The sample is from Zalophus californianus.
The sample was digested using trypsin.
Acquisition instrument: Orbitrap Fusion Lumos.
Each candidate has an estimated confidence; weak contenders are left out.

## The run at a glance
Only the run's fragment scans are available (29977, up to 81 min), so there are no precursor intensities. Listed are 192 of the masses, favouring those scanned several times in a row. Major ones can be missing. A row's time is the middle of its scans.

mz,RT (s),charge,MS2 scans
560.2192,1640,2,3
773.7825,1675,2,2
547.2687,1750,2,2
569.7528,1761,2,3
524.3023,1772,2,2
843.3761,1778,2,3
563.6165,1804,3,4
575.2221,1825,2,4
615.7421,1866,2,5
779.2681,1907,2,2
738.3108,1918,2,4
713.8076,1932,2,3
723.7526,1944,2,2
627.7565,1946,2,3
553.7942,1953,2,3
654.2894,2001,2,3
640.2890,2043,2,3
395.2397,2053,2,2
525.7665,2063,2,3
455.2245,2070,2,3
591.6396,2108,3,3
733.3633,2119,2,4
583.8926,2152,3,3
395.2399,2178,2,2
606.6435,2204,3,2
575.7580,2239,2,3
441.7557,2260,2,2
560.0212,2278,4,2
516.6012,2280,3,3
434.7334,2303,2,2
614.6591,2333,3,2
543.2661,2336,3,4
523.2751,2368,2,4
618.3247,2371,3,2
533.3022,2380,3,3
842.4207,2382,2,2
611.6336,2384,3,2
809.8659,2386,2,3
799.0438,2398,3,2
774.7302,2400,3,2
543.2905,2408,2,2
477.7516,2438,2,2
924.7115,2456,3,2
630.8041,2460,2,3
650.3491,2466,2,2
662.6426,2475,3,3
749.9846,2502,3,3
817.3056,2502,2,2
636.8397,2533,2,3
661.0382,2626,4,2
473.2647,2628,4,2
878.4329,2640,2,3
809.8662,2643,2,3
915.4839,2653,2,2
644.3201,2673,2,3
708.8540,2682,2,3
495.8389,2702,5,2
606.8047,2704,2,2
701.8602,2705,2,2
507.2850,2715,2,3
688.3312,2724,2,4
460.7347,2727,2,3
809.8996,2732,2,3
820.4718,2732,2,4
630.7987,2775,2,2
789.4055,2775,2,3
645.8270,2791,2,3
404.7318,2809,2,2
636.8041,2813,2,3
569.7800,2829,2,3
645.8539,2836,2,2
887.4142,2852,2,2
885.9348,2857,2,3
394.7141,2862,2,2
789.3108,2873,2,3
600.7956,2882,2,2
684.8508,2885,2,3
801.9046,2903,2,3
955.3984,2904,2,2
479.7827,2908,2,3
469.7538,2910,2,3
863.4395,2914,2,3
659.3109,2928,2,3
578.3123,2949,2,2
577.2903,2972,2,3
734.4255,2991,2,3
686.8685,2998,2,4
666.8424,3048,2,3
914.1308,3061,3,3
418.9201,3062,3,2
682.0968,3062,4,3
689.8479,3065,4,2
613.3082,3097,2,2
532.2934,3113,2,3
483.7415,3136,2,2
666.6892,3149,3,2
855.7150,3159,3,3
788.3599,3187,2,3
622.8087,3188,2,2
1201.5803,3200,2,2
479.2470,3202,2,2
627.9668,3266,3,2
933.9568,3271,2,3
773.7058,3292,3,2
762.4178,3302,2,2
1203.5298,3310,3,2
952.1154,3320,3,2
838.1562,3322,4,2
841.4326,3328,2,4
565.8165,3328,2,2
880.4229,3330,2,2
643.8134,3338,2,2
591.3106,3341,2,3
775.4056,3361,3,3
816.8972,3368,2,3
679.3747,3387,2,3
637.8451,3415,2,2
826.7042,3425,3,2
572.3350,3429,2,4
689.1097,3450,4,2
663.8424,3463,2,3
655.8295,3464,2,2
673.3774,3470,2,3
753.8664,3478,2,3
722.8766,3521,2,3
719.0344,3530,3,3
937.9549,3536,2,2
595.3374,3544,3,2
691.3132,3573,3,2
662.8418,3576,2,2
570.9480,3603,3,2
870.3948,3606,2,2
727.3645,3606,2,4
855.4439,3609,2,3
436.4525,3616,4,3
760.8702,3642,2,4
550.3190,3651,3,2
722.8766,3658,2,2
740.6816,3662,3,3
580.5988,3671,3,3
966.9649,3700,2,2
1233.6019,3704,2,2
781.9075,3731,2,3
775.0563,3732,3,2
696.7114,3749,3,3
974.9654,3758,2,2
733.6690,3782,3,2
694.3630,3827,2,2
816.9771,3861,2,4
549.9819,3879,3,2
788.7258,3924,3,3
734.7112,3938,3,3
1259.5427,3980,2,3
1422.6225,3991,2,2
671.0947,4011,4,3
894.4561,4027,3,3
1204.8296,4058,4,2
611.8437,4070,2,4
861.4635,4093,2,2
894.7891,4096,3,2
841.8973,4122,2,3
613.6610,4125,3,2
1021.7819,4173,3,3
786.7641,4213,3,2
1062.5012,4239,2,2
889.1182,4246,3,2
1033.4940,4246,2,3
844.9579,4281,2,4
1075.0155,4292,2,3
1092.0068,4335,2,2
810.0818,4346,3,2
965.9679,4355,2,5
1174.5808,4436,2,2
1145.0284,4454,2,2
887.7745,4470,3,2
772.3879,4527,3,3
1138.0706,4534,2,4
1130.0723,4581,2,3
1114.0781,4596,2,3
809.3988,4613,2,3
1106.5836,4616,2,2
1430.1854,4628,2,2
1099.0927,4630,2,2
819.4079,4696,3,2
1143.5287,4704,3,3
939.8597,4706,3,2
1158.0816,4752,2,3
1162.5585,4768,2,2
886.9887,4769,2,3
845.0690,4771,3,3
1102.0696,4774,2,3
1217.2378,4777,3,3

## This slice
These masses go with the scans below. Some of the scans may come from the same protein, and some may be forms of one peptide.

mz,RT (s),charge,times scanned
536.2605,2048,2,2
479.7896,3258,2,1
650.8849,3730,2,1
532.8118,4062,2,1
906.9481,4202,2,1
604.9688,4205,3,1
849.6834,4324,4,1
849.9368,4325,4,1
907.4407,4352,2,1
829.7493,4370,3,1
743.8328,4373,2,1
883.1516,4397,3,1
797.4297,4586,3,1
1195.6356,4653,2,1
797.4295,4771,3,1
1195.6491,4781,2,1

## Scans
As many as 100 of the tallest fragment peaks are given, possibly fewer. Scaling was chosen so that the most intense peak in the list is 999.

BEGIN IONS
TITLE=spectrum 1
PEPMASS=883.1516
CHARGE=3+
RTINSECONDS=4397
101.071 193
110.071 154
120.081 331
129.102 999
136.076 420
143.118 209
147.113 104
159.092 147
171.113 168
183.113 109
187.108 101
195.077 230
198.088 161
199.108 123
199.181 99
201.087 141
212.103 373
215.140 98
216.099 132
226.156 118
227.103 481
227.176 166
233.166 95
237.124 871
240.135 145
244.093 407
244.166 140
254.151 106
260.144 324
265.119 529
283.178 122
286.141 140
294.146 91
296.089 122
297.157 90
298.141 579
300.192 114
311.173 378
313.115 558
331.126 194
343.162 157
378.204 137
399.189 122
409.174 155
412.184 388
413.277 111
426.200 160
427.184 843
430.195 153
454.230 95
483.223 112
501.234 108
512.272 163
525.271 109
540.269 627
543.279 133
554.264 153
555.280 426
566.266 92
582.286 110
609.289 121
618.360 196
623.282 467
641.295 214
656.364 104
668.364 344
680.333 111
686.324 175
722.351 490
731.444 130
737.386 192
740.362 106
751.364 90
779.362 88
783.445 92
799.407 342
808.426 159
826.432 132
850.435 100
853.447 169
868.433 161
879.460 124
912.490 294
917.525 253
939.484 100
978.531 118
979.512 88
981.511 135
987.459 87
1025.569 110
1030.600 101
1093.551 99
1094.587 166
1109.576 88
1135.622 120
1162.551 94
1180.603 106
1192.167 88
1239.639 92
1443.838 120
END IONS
Leading candidate: TYIFIDEAHITQALIWLSQKQK with an M+1 precursor
Conf.: strong
From: Alpha-2-macroglobulin (LOC113922167, A0A6J2D0A8)
Fragment assignments:
y1	147.113
y5	618.360
y6	731.444
y7	917.525
y8	1030.600
y12	1443.838
b2	265.119
b3	378.204
b4	525.271
y1-H2O	129.102
a2	237.124
immonium Q	101.071
immonium H	110.071
immonium F	120.081
immonium Y	136.076
immonium W	159.092

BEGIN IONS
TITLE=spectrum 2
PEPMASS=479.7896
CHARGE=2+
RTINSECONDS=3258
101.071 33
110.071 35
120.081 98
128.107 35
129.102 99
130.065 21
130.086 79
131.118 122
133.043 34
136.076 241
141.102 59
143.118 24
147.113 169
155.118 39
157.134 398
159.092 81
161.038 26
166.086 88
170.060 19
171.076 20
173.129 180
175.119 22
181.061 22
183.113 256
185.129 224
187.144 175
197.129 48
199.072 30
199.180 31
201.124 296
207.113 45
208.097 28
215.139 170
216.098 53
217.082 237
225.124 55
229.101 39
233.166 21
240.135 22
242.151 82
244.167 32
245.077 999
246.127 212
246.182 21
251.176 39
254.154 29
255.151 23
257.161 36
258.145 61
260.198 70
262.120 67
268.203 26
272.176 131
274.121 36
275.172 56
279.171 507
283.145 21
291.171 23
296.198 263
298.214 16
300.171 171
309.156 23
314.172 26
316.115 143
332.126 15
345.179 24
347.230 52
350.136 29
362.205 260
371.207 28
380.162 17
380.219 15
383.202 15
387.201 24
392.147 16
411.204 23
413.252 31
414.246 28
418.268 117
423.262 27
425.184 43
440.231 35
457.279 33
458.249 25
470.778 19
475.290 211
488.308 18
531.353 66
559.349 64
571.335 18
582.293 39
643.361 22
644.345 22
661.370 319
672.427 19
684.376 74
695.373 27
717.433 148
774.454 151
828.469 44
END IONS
Leading candidate: ALIWLSQK
Conf.: very strong
From: Alpha-2-macroglobulin (LOC113922167, A0A6J2D0A8)
Fragment assignments:
y1	147.113
y2	275.172
y3	362.205
y4	475.290
y5	661.370
y6	774.454
b2	185.129
b3	298.214
y1-H2O	129.102
y1-NH3	130.086
y2-H2O	257.161
y2-NH3	258.145
y3-NH3	345.179
y4-H2O	457.279
y5-H2O	643.361
y5-NH3	644.345
a2	157.134
internal-WLS	387.201
immonium Q	101.071
immonium W	159.092

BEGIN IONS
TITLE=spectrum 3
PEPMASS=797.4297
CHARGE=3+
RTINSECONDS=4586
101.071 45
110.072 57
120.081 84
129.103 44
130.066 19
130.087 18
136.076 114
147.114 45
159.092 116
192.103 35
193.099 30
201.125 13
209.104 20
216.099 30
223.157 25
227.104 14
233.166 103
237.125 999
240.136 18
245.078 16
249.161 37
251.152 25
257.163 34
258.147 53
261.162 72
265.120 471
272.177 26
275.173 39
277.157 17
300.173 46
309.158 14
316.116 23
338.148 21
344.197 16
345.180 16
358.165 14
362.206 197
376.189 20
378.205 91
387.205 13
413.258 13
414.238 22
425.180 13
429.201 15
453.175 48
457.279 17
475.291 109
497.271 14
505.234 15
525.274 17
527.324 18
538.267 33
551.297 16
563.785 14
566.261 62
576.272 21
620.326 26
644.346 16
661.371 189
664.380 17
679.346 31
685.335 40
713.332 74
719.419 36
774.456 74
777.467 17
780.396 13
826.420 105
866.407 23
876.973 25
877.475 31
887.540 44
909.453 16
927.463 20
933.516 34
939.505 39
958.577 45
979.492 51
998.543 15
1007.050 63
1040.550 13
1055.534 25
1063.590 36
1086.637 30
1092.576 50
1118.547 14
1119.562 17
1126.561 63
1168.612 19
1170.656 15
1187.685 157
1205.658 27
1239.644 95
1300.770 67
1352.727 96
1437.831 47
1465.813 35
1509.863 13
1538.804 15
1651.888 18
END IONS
Against scan 2, this peptide measures about 1431.70 Da heavier. Shared peaks include scan 2's y1, y2, y3, y4, y5 and y6.
Leading candidate: TYIFIDEAHITQALIWLSQK
Conf.: very strong
From: Alpha-2-macroglobulin (LOC113922167, A0A6J2D0A8)
Fragment assignments:
y1	147.114
y2	275.173
y3	362.206
y4	475.291
y5	661.371
y6	774.456
y7	887.540
y8	958.577
y9	1086.637
y10	1187.685
y11	1300.770
y12	1437.831
y12²⁺	719.419
y15²⁺	876.973
y16²⁺	933.516
y17²⁺	1007.050
y18²⁺	1063.590
b2	265.120
b3	378.205
b4	525.274
y1-H2O	129.103
y1-NH3	130.087
y2-H2O	257.163
y2-NH3	258.147
y3-H2O	344.197
y3-NH3	345.180
y4-H2O	457.279
y5-NH3	644.346
y10-NH3	1170.656
y17-NH3²⁺	998.543
a2	237.125
internal-LS	201.125
internal-AH	209.104
internal-SQ	216.099
internal-HI-CO	223.157
internal-IF-CO	233.166
internal-DE	245.078
internal-YI-CO	249.161
internal-HI	251.152
internal-IF	261.162
internal-IW-CO	272.177
internal-YI	277.157
internal-IW	300.173
internal-DEA	316.116
internal-EAH	338.148
internal-IDE	358.165
internal-FID	376.189
internal-WLS	387.205
internal-LIW	413.258
internal-ITQA	414.238
internal-IDEA	429.201
internal-DEAH	453.175
internal-FIDE	505.234
immonium Q	101.071
immonium H	110.072
immonium F	120.081
immonium Y	136.076
immonium W	159.092
y15²⁺ isotope	877.475

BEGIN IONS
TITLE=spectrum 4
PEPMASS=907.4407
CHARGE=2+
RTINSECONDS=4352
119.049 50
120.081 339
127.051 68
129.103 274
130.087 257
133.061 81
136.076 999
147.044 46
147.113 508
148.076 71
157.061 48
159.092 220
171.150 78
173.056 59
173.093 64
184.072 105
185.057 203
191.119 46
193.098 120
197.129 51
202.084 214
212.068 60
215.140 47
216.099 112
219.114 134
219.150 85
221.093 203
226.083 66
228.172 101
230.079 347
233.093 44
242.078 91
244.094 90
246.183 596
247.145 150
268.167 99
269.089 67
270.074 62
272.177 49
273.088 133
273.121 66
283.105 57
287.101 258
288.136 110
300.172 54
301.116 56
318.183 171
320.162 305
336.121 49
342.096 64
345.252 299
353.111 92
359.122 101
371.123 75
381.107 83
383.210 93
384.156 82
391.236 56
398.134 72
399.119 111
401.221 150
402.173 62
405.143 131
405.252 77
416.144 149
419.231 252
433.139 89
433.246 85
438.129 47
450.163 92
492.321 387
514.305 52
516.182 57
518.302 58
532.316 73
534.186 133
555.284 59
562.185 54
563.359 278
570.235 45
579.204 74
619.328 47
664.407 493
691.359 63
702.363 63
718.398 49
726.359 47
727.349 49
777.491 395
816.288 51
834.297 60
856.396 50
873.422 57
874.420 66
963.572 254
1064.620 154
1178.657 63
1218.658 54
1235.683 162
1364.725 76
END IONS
Leading candidate: YGN[Deamidated]NEGNTWLTAFVVK
Conf.: strong
From: Alpha-2-macroglobulin (LOC113922167, A0A6J2D0A8)
Fragment assignments:
y1	147.113
y2	246.183
y3	345.252
y4	492.321
y5	563.359
y6	664.407
y7	777.491
y8	963.572
y9	1064.620
y10	1178.657
y11	1235.683
y12	1364.725
b2	221.093
b3	336.121
b4	450.163
b5	579.204
y1-H2O	129.103
y1-NH3	130.087
y2-H2O	228.172
y11-NH3	1218.658
b4-NH3	433.139
b5-NH3	562.185
b8-NH3	834.297
a2	193.098
internal-GN[Deamidated]	173.056
internal-TA	173.093
internal-AF-CO	191.119
internal-LT-H2O	197.129
internal-N[Deamidated]N-CO	202.084
internal-LT	215.140
internal-NT	216.099
internal-AF	219.114
internal-FV-CO	219.150
internal-NE-H2O	226.083
internal-N[Deamidated]N	230.079
internal-NE	244.094
internal-FV	247.145
internal-WL-CO	272.177
internal-GNT	273.121
internal-NEG-H2O	283.105
internal-GN[Deamidated]N	287.101
internal-TW	288.136
internal-WL	300.172
internal-NEG	301.116
internal-AFV	318.183
internal-TAF	320.162
internal-N[Deamidated]NE	359.122
internal-TWL-H2O	383.210
internal-TWL	401.221
internal-GN[Deamidated]NE	416.144
internal-TAFV	419.231
internal-LTAF	433.246
immonium F	120.081
immonium Y	136.076
immonium W	159.092

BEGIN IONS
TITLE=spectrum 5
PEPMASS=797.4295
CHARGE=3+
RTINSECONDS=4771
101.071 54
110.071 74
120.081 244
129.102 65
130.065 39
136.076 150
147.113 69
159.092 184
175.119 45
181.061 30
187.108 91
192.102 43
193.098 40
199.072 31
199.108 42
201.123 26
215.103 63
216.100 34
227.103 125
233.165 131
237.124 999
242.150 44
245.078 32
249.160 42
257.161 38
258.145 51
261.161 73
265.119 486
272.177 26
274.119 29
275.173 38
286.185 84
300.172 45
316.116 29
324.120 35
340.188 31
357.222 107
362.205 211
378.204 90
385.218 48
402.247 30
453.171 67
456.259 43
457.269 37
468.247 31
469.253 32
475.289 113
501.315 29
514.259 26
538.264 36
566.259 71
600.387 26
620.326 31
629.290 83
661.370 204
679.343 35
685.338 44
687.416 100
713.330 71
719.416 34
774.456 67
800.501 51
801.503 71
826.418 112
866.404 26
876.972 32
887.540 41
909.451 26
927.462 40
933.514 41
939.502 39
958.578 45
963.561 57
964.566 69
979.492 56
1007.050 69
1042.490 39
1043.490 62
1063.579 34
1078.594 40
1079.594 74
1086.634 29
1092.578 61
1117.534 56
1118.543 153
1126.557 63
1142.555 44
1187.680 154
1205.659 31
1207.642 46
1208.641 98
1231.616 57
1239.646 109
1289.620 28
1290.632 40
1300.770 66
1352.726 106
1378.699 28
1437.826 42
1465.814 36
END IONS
Same precursor as scan 3, but 3 min later. Shared peaks include scan 3's y9, y10, y11, y12, y12²⁺, y15²⁺, y16²⁺ and y17²⁺.
Leading candidate: TYIFIDEAHITQALIWLSQK
Conf.: very strong
From: Alpha-2-macroglobulin (LOC113922167, A0A6J2D0A8)
Fragment assignments:
y1	147.113
y2	275.173
y3	362.205
y4	475.289
y5	661.370
y6	774.456
y7	887.540
y8	958.578
y9	1086.634
y10	1187.680
y11	1300.770
y12	1437.826
y12²⁺	719.416
y15²⁺	876.972
y16²⁺	933.514
y17²⁺	1007.050
b2	265.119
b3	378.204
y1-H2O	129.102
y2-H2O	257.161
y2-NH3	258.145
a2	237.124
internal-LS	201.123
internal-SQ	216.100
internal-IF-CO	233.165
internal-DE	245.078
internal-IF	261.161
internal-IW-CO	272.177
internal-IW	300.172
internal-DEA	316.116
internal-DEAH	453.171
immonium Q	101.071
immonium H	110.071
immonium F	120.081
immonium Y	136.076
immonium W	159.092

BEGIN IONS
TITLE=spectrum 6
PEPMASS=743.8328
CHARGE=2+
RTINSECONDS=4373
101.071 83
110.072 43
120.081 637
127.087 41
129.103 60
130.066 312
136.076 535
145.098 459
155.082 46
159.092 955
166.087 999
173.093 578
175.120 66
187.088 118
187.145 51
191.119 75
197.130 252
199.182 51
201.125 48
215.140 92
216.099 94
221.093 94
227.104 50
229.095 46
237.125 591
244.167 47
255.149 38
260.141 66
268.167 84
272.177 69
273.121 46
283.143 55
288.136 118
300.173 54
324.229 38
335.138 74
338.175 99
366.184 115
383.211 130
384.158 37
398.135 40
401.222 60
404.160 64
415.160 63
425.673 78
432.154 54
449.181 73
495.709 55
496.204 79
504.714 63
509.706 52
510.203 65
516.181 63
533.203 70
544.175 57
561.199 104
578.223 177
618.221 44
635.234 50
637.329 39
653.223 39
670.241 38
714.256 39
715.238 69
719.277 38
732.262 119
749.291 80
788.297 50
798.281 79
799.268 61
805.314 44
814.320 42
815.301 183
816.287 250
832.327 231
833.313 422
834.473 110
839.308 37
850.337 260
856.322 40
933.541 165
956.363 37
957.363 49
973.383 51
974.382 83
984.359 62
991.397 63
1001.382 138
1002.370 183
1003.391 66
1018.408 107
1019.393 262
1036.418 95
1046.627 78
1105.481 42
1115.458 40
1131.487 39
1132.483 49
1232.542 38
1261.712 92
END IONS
Leading candidate: YGNNEGNTWLTAF
Conf.: very strong
From: Alpha-2-macroglobulin (LOC113922167, A0A6J2D0A8)
Fragment assignments:
y1	166.087
y2	237.125
y3	338.175
b2	221.093
b3	335.138
b4	449.181
b5	578.223
b7	749.291
b8	850.337
b9	1036.418
b4-NH3	432.154
b5-NH3	561.199
b6-NH3	618.221
b7-NH3	732.262
b8-H2O	832.327
b8-NH3	833.313
b9-H2O	1018.408
b9-NH3	1019.393
b10-H2O	1131.487
b10-NH3	1132.483
b11-H2O	1232.542
internal-TA-CO	145.098
internal-TA-H2O	155.082
internal-TA	173.093
internal-LT-CO	187.145
internal-LT-H2O	197.130
internal-LT	215.140
internal-NT	216.099
internal-NN	229.095
internal-TW-CO	260.141
internal-WL-CO	272.177
internal-GNT	273.121
internal-TW	288.136
internal-WL	300.173
internal-TWL-H2O	383.211
internal-TWL	401.222
internal-GNNE	415.160
immonium F	120.081
immonium Y	136.076
immonium W	159.092

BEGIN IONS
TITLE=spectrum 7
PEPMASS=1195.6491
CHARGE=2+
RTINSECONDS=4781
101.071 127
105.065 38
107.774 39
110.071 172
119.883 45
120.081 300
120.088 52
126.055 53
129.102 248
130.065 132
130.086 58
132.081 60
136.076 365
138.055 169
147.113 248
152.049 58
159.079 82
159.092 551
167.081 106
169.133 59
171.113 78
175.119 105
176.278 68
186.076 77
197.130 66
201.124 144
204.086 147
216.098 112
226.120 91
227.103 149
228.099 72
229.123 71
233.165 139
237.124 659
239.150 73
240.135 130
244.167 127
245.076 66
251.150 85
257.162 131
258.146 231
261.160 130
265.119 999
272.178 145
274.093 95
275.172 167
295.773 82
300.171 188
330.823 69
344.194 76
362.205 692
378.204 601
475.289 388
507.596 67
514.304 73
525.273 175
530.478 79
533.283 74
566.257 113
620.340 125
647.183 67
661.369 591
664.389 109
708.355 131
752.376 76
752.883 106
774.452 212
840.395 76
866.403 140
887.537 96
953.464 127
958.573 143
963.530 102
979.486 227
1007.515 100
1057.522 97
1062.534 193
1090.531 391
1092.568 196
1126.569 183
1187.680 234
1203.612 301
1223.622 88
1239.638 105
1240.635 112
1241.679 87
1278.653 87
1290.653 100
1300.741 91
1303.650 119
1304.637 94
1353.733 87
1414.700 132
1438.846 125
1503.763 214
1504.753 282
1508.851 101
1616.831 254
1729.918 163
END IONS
Same neutral mass as scan 3, in a different charge state, but 3 min later. Recurring here: that scan's y2, y3, y4, y5, y6, y7, y8 and y10.
Leading candidate: TYIFIDEAHITQALIWLSQK
Conf.: strong
From: Alpha-2-macroglobulin (LOC113922167, A0A6J2D0A8)
Fragment assignments:
y1	147.113
y2	275.172
y3	362.205
y4	475.289
y5	661.369
y6	774.452
y7	887.537
y8	958.573
y10	1187.680
y13	1508.851
b2	265.119
b3	378.204
b4	525.273
b8	953.464
b9	1090.531
b10	1203.612
b13	1503.763
b13²⁺	752.376
b14	1616.831
b15	1729.918
y1-H2O	129.102
y1-NH3	130.086
y2-H2O	257.162
y2-NH3	258.146
y3-H2O	344.194
b5-H2O	620.340
b12-H2O	1414.700
b12-NH3²⁺	708.355
a2	237.124
a9	1062.534
internal-LS	201.124
internal-SQ	216.098
internal-IF-CO	233.165
internal-DE	245.076
internal-HI	251.150
internal-IF	261.160
internal-IW-CO	272.178
internal-IW	300.171
immonium Q	101.071
immonium H	110.071
immonium F	120.081
immonium Y	136.076
immonium W	159.092
b13²⁺ isotope	752.883

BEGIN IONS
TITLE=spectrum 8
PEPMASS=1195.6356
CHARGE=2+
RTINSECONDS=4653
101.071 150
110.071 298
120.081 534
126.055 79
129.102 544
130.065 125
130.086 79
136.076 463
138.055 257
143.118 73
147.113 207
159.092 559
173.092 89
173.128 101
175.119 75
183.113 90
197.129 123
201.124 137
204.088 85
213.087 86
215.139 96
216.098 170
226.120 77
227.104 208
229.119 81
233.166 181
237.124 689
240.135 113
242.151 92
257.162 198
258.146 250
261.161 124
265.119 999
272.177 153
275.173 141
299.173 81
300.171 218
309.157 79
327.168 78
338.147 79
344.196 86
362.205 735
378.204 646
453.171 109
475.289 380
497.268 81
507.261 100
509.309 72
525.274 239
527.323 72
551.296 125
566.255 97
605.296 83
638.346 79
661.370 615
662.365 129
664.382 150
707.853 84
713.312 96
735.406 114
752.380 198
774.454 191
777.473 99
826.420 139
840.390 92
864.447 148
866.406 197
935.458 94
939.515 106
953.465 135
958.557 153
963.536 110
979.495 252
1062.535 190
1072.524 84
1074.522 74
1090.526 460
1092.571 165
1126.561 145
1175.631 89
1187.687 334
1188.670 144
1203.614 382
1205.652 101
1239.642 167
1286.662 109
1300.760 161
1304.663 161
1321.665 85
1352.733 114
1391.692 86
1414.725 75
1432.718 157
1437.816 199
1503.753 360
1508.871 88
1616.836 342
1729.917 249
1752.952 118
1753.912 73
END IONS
Same neutral mass as scan 5, at another charge, but 2 min earlier. Recurring here: that scan's y2, y3, y4, y5, y6, y10, y11 and y12.
Leading candidate: TYIFIDEAHITQALIWLSQK
Conf.: very strong
From: Alpha-2-macroglobulin (LOC113922167, A0A6J2D0A8)
Fragment assignments:
y1	147.113
y2	275.173
y3	362.205
y4	475.289
y5	661.370
y6	774.454
y10	1187.687
y11	1300.760
y12	1437.816
y13	1508.871
y15	1752.952
b2	265.119
b3	378.204
b4	525.274
b8	953.465
b9	1090.526
b10	1203.614
b11	1304.663
b12	1432.718
b13	1503.753
b13²⁺	752.380
b14	1616.836
b15	1729.917
y1-H2O	129.102
y1-NH3	130.086
y2-H2O	257.162
y2-NH3	258.146
y3-H2O	344.196
b4-H2O	507.261
b8-H2O	935.458
b9-H2O	1072.524
b12-H2O²⁺	707.853
a2	237.124
a9	1062.535
internal-LS-CO	173.128
internal-LS-H2O	183.113
internal-IT-H2O	197.129
internal-LS	201.124
internal-IT	215.139
internal-SQ	216.098
internal-ID	229.119
internal-IF-CO	233.166
internal-IF	261.161
internal-IW-CO	272.177
internal-IW	300.171
internal-EAH	338.147
internal-DEAH	453.171
immonium Q	101.071
immonium H	110.071
immonium F	120.081
immonium Y	136.076
immonium W	159.092

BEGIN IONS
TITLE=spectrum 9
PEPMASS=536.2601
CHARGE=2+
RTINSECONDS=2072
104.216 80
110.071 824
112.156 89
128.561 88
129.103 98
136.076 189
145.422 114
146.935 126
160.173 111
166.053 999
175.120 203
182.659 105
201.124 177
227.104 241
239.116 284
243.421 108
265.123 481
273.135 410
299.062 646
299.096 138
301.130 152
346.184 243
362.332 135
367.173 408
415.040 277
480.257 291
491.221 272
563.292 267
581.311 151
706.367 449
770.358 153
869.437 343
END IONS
Leading candidate: THQLTPEVM[Oxidation]
Conf.: very strong
From: Alpha-2-macroglobulin (LOC113922167, A0A6J2D0A8)
Fragment assignments:
y1	166.053
y2	265.123
y4	491.221
b2	239.116
b3	367.173
b4	480.257
b5	581.311
y2-CH4SO	201.124
b5-H2O	563.292
internal-PE	227.104
immonium H	110.071

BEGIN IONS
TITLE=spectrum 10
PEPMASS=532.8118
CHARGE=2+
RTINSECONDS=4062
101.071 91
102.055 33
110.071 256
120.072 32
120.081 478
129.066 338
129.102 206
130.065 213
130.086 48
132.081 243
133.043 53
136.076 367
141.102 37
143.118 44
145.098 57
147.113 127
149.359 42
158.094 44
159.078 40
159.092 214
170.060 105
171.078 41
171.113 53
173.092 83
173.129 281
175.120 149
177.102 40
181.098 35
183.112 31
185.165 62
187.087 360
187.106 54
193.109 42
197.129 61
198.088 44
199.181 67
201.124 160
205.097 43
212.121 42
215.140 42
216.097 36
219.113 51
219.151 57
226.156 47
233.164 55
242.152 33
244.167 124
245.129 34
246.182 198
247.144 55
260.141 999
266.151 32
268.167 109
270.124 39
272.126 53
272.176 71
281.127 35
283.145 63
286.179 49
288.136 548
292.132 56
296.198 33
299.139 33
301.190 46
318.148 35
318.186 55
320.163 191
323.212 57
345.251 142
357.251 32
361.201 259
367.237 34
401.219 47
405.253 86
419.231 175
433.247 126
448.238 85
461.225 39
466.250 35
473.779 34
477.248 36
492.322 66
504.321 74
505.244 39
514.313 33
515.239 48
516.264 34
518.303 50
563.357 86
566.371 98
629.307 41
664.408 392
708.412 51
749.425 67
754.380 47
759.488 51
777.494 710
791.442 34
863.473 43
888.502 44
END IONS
Against scan 4, the neutral mass is about 749.26 Da lighter. Recurring here: that scan's y1, y2, y3, y4, y5, y6 and y7.
Leading candidate: TWLTAFVVK
Conf.: very strong
From: Alpha-2-macroglobulin (LOC113922167, A0A6J2D0A8)
Fragment assignments:
y1	147.113
y2	246.182
y3	345.251
y4	492.322
y5	563.357
y6	664.408
y7	777.494
b2	288.136
b3	401.219
y1-H2O	129.102
y1-NH3	130.086
y7-H2O	759.488
y8-NH3²⁺	473.779
b2-H2O	270.124
a2	260.141
internal-LTA-H2O	268.167
internal-LTA	286.179
internal-AFV	318.186
internal-TAF	320.163
internal-TAFV	419.231
internal-LTAF	433.247
immonium F	120.081
immonium W	159.092

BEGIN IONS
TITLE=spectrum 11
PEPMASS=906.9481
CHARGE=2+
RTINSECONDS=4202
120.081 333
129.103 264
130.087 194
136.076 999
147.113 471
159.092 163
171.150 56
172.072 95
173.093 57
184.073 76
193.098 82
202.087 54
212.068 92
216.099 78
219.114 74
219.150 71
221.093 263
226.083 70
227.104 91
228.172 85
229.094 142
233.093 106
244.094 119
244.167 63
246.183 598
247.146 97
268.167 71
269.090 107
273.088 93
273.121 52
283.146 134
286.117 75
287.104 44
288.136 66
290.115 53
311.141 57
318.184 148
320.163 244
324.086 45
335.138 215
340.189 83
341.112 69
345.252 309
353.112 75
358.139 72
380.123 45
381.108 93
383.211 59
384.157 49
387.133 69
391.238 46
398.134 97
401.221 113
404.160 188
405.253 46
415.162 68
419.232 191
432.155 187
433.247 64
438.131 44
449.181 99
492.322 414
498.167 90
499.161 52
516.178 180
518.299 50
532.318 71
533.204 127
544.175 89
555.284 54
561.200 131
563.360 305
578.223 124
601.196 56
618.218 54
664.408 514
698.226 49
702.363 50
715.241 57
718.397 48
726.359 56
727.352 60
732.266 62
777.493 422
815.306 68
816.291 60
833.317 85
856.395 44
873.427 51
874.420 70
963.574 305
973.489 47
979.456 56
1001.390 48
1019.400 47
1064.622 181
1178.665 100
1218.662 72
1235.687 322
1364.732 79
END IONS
Compared with scan 4, this peptide measures about 0.99 Da lighter. Recurring here: scan 4's y5, y6, y7, y8, y9, y10, y11 and y12. Moved by the same mass: scan 4's b3 to 335.138, b4 to 449.181, b5 to 578.223.
Leading candidate: YGNNEGNTWLTAFVVK
Conf.: very strong
From: Alpha-2-macroglobulin (LOC113922167, A0A6J2D0A8)
Fragment assignments:
y1	147.113
y2	246.183
y3	345.252
y4	492.322
y5	563.360
y6	664.408
y7	777.493
y8	963.574
y9	1064.622
y10	1178.665
y11	1235.687
y12	1364.732
b2	221.093
b3	335.138
b4	449.181
b5	578.223
y1-H2O	129.103
y1-NH3	130.087
y2-H2O	228.172
y11-NH3	1218.662
b4-NH3	432.155
b5-NH3	561.200
b6-NH3	618.218
b7-NH3	732.266
b8-NH3	833.317
b9-NH3	1019.400
a2	193.098
internal-GN	172.072
internal-TA	173.093
internal-NT	216.099
internal-AF	219.114
internal-FV-CO	219.150
internal-NE-H2O	226.083
internal-NN	229.094
internal-NE	244.094
internal-FV	247.146
internal-GNT	273.121
internal-GNN	286.117
internal-TW	288.136
internal-AFV	318.184
internal-TAF	320.163
internal-NNE	358.139
internal-TWL-H2O	383.211
internal-TWL	401.221
internal-GNNE	415.162
internal-TAFV	419.232
internal-LTAF	433.247
immonium F	120.081
immonium Y	136.076
immonium W	159.092

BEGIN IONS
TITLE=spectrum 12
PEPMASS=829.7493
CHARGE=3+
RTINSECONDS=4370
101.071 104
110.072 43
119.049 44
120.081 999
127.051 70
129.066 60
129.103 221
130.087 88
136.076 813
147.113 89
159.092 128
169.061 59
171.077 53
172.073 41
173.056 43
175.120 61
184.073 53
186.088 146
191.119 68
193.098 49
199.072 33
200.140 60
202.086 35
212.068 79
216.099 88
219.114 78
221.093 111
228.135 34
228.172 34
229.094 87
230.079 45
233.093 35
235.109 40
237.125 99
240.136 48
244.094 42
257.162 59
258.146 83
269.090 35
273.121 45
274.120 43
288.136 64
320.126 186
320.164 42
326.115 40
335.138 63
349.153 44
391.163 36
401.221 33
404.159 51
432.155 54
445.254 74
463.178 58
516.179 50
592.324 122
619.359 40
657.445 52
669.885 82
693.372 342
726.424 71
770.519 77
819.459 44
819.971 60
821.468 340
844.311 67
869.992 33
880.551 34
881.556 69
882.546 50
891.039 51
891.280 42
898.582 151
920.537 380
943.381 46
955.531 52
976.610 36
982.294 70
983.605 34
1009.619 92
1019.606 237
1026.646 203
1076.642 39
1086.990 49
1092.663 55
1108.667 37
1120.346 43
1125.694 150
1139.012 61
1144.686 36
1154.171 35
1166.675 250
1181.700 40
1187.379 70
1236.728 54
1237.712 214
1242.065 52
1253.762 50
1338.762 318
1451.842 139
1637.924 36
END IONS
Relative to scan 11, the neutral mass is about 674.34 Da heavier. Shared peaks include scan 11's b2 and b3. Moved by the same mass: that scan's y1 to 821.468 (y7 here), y2 to 920.537 (y8 here), y3 to 1019.606 (y9 here), y4 to 1166.675 (y10 here), y5 to 1237.712 (y11 here).
Leading candidate: YGNNEGNTWLTAFVVKTFAQAR
Conf.: very strong
From: Alpha-2-macroglobulin (LOC113922167, A0A6J2D0A8)
Fragment assignments:
y1	175.120
y4	445.254
y5	592.324
y6	693.372
y7	821.468
y8	920.537
y9	1019.606
y10	1166.675
y11	1237.712
y11²⁺	619.359
y12	1338.762
y12²⁺	669.885
y13	1451.842
y13²⁺	726.424
y14	1637.924
y14²⁺	819.459
y15²⁺	869.992
y17²⁺	955.531
b2	221.093
b3	335.138
b4-NH3	432.155
a2	193.098
internal-GN	172.073
internal-AF-CO	191.119
internal-NT	216.099
internal-AF	219.114
internal-VK	228.172
internal-NN	229.094
internal-NE	244.094
internal-GNT	273.121
internal-TW	288.136
internal-TAF	320.164
internal-TWL	401.221
immonium Q	101.071
immonium F	120.081
immonium Y	136.076
immonium W	159.092

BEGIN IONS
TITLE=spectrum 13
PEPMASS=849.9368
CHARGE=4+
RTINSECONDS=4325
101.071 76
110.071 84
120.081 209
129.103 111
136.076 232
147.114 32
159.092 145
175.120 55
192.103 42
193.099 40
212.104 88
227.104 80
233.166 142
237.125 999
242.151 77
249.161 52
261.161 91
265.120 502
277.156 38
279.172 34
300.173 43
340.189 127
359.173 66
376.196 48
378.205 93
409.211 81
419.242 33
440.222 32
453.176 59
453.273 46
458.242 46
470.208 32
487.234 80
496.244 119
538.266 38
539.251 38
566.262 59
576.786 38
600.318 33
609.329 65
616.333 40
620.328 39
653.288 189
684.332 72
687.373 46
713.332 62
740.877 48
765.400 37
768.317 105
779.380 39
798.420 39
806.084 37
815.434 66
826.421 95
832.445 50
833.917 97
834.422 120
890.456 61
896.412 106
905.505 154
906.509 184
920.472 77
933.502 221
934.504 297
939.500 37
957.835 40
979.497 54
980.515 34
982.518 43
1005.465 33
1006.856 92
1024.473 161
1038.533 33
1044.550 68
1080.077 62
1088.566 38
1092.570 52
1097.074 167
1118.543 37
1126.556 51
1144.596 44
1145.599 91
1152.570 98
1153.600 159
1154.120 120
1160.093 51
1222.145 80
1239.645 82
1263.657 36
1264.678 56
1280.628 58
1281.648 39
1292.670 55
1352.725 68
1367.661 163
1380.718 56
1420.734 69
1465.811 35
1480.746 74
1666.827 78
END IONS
Leading candidate: TYIFIDEAHITQALIWLSQKQKDNGC[Carbamidomethyl]FR with an M+1 precursor
Conf.: very strong
From: Alpha-2-macroglobulin (LOC113922167, A0A6J2D0A8)
Fragment assignments:
y1	175.120
y5	653.288
y6	768.317
y7	896.412
y8	1024.473
y9	1152.570
y9²⁺	576.786
y10	1280.628
y11	1367.661
y11²⁺	684.332
y12	1480.746
y12²⁺	740.877
y13	1666.827
y13²⁺	833.917
y14²⁺	890.456
y16²⁺	982.518
y18²⁺	1097.074
y20²⁺	1222.145
y24³⁺	957.835
y25³⁺	1006.856
y26³⁺	1044.550
b2	265.120
b3	378.205
y18-NH3²⁺	1088.566
a2	237.125
internal-IF-CO	233.166
internal-YI-CO	249.161
internal-IF	261.161
internal-YI	277.156
internal-IW	300.173
internal-DEAH	453.176
immonium Q	101.071
immonium H	110.071
immonium F	120.081
immonium Y	136.076
immonium W	159.092
y13²⁺ isotope	834.422

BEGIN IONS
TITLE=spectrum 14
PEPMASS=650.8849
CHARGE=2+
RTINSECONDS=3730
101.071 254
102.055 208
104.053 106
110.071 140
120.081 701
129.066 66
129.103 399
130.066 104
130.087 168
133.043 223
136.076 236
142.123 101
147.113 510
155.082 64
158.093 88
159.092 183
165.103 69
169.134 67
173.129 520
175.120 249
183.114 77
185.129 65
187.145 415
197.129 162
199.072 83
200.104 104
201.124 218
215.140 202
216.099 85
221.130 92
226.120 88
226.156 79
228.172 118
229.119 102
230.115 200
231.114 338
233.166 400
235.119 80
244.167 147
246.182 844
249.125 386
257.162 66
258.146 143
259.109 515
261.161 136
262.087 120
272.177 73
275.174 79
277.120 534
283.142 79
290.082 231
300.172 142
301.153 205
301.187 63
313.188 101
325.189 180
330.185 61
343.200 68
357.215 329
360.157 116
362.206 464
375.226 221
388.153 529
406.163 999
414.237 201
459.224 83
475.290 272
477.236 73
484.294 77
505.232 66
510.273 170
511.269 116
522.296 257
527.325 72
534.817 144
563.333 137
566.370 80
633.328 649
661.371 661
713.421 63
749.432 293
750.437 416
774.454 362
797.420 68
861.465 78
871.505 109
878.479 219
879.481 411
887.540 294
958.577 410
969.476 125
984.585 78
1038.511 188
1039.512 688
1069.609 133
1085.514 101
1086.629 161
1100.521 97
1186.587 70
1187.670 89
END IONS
Relative to scan 2, the neutral mass is about 342.19 Da heavier. Recurring here: scan 2's y1, y2, y3, y4, y5 and y6. Moved by the same mass: that scan's b2 to 527.325 (b5 here).
Leading candidate: ITQALIWLSQK
Conf.: very strong
From: Alpha-2-macroglobulin (LOC113922167, A0A6J2D0A8)
Fragment assignments:
y1	147.113
y2	275.174
y3	362.206
y4	475.290
y5	661.371
y6	774.454
y7	887.540
y8	958.577
y9	1086.629
b2	215.140
b3	343.200
b4	414.237
b5	527.325
y1-H2O	129.103
y1-NH3	130.087
y2-H2O	257.162
y2-NH3	258.146
y9-NH3	1069.609
y9-H2O²⁺	534.817
b2-H2O	197.129
b3-H2O	325.189
a2	187.145
internal-TQA-H2O	283.142
internal-TQA	301.153
internal-QAL	313.188
internal-ALIW	484.294
immonium Q	101.071
immonium W	159.092

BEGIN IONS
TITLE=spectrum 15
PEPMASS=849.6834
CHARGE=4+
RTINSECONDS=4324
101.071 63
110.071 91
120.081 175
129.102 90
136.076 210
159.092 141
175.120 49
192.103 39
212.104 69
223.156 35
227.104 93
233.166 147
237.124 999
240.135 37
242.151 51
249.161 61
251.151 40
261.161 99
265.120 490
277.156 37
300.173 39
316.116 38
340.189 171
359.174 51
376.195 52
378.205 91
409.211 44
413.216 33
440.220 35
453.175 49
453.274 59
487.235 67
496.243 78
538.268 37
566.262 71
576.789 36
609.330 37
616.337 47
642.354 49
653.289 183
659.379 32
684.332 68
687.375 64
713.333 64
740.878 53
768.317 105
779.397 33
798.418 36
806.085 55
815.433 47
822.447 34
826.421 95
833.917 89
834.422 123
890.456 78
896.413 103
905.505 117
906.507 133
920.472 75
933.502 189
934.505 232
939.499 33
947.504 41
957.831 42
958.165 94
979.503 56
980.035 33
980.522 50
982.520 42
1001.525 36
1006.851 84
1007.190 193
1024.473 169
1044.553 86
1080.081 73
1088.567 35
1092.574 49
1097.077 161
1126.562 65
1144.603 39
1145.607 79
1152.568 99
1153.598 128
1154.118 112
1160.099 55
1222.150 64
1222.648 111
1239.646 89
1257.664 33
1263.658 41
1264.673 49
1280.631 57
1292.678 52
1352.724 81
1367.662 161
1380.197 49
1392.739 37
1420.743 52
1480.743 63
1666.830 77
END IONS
Compared with scan 3, the neutral mass is about 1005.44 Da heavier. Shared peaks include that scan's b2 and b3. Shifted by that mass: that scan's y1 to 1152.568 (y9 here), y2 to 1280.631 (y10 here), y3 to 1367.662 (y11 here), y4 to 1480.743 (y12 here), y5 to 1666.830 (y13 here).
Leading candidate: TYIFIDEAHITQALIWLSQKQKDNGC[Carbamidomethyl]FR
Conf.: very strong
From: Alpha-2-macroglobulin (LOC113922167, A0A6J2D0A8)
Fragment assignments:
y1	175.120
y5	653.289
y6	768.317
y7	896.413
y8	1024.473
y9	1152.568
y9²⁺	576.789
y10	1280.631
y11	1367.662
y11²⁺	684.332
y12	1480.743
y12²⁺	740.878
y13	1666.830
y13²⁺	833.917
y14²⁺	890.456
y16²⁺	982.520
y18²⁺	1097.077
y20²⁺	1222.150
y21²⁺	1257.664
y24³⁺	957.831
y25³⁺	1006.851
y26³⁺	1044.553
b2	265.120
b3	378.205
y18-NH3²⁺	1088.567
y19-H2O²⁺	1144.603
b24-NH3²⁺	1420.743
a2	237.124
internal-HI-CO	223.156
internal-IF-CO	233.166
internal-YI-CO	249.161
internal-HI	251.151
internal-IF	261.161
internal-YI	277.156
internal-IW	300.173
internal-DEA	316.116
internal-DEAH	453.175
immonium Q	101.071
immonium H	110.071
immonium F	120.081
immonium Y	136.076
immonium W	159.092
y13²⁺ isotope	834.422
y24³⁺ isotope	958.165
y25³⁺ isotope	1007.190
y20²⁺ isotope	1222.648

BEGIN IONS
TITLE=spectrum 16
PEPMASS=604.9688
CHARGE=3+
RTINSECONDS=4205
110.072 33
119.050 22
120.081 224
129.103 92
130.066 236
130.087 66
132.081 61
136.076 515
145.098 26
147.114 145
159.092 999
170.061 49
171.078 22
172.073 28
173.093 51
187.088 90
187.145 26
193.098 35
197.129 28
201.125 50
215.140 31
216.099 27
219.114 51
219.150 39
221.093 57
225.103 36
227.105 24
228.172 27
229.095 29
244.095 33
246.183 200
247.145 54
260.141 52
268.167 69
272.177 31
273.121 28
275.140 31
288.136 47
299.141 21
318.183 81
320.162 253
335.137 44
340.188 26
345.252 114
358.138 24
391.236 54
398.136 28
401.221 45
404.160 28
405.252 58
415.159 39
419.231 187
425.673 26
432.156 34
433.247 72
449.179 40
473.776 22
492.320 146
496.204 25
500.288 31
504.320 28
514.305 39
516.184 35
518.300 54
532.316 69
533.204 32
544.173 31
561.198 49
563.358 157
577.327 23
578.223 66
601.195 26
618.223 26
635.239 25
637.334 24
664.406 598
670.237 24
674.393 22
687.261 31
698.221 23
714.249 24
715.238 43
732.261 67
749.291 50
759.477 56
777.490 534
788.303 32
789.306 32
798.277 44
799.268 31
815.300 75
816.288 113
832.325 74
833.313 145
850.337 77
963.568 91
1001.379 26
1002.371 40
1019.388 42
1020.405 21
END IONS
Same neutral mass as scan 11, at another charge and at about the same time. The peaks in common include scan 11's y1, y2, y3, y4, y5, y6, y7 and y8.
Leading candidate: YGNNEGNTWLTAFVVK
Conf.: very strong
From: Alpha-2-macroglobulin (LOC113922167, A0A6J2D0A8)
Fragment assignments:
y1	147.114
y2	246.183
y3	345.252
y4	492.320
y5	563.358
y6	664.406
y7	777.490
y8	963.568
b2	221.093
b3	335.137
b4	449.179
b5	578.223
b6	635.239
b7	749.291
b8	850.337
y1-H2O	129.103
y1-NH3	130.087
y2-H2O	228.172
y7-H2O	759.477
y8-NH3²⁺	473.776
b4-NH3	432.156
b5-NH3	561.198
b6-NH3	618.223
b7-NH3	732.261
b8-H2O	832.325
b8-NH3	833.313
b9-NH3	1019.388
a2	193.098
internal-TA-CO	145.098
internal-GN	172.073
internal-TA	173.093
internal-LT-CO	187.145
internal-LT-H2O	197.129
internal-LT	215.140
internal-NT	216.099
internal-AF	219.114
internal-FV-CO	219.150
internal-NN	229.095
internal-NE	244.095
internal-FV	247.145
internal-TW-CO	260.141
internal-GNT	273.121
internal-TW	288.136
internal-AFV	318.183
internal-TAF	320.162
internal-NNE	358.138
internal-TWL	401.221
internal-GNNE	415.159
internal-TAFV	419.231
internal-LTAF	433.247
immonium F	120.081
immonium Y	136.076
immonium W	159.092

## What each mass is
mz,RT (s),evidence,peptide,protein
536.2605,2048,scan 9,THQLTPEVM[Oxidation],Alpha-2-macroglobulin (A0A6J2D0A8)
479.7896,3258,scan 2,ALIWLSQK,Alpha-2-macroglobulin (A0A6J2D0A8)
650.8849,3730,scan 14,ITQALIWLSQK,Alpha-2-macroglobulin (A0A6J2D0A8)
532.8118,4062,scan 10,TWLTAFVVK,Alpha-2-macroglobulin (A0A6J2D0A8)
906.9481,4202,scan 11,YGNNEGNTWLTAFVVK,Alpha-2-macroglobulin (A0A6J2D0A8)
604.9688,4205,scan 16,YGNNEGNTWLTAFVVK,Alpha-2-macroglobulin (A0A6J2D0A8)
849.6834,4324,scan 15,TYIFIDEAHITQALIWLSQKQKDNGC[Carbamidomethyl]FR,Alpha-2-macroglobulin (A0A6J2D0A8)
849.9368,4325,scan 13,TYIFIDEAHITQALIWLSQKQKDNGC[Carbamidomethyl]FR with an M+1 precursor,Alpha-2-macroglobulin (A0A6J2D0A8)
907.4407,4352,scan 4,YGN[Deamidated]NEGNTWLTAFVVK,Alpha-2-macroglobulin (A0A6J2D0A8)
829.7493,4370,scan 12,YGNNEGNTWLTAFVVKTFAQAR,Alpha-2-macroglobulin (A0A6J2D0A8)
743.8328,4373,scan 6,YGNNEGNTWLTAF,Alpha-2-macroglobulin (A0A6J2D0A8)
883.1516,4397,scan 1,TYIFIDEAHITQALIWLSQKQK with an M+1 precursor,Alpha-2-macroglobulin (A0A6J2D0A8)
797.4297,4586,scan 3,TYIFIDEAHITQALIWLSQK,Alpha-2-macroglobulin (A0A6J2D0A8)
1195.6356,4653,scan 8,TYIFIDEAHITQALIWLSQK,Alpha-2-macroglobulin (A0A6J2D0A8)
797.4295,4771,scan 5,TYIFIDEAHITQALIWLSQK,Alpha-2-macroglobulin (A0A6J2D0A8)
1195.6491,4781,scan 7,TYIFIDEAHITQALIWLSQK,Alpha-2-macroglobulin (A0A6J2D0A8)

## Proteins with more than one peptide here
- Scans 1, 2, 3, 4, 5, 6, 7, 8, 9, 10, 11, 12, 13, 14, 15 and 16: 10 peptides of Alpha-2-macroglobulin (LOC113922167, A0A6J2D0A8). These scans cover residues 994-1002 and 1033-1082 of its 1480 residues.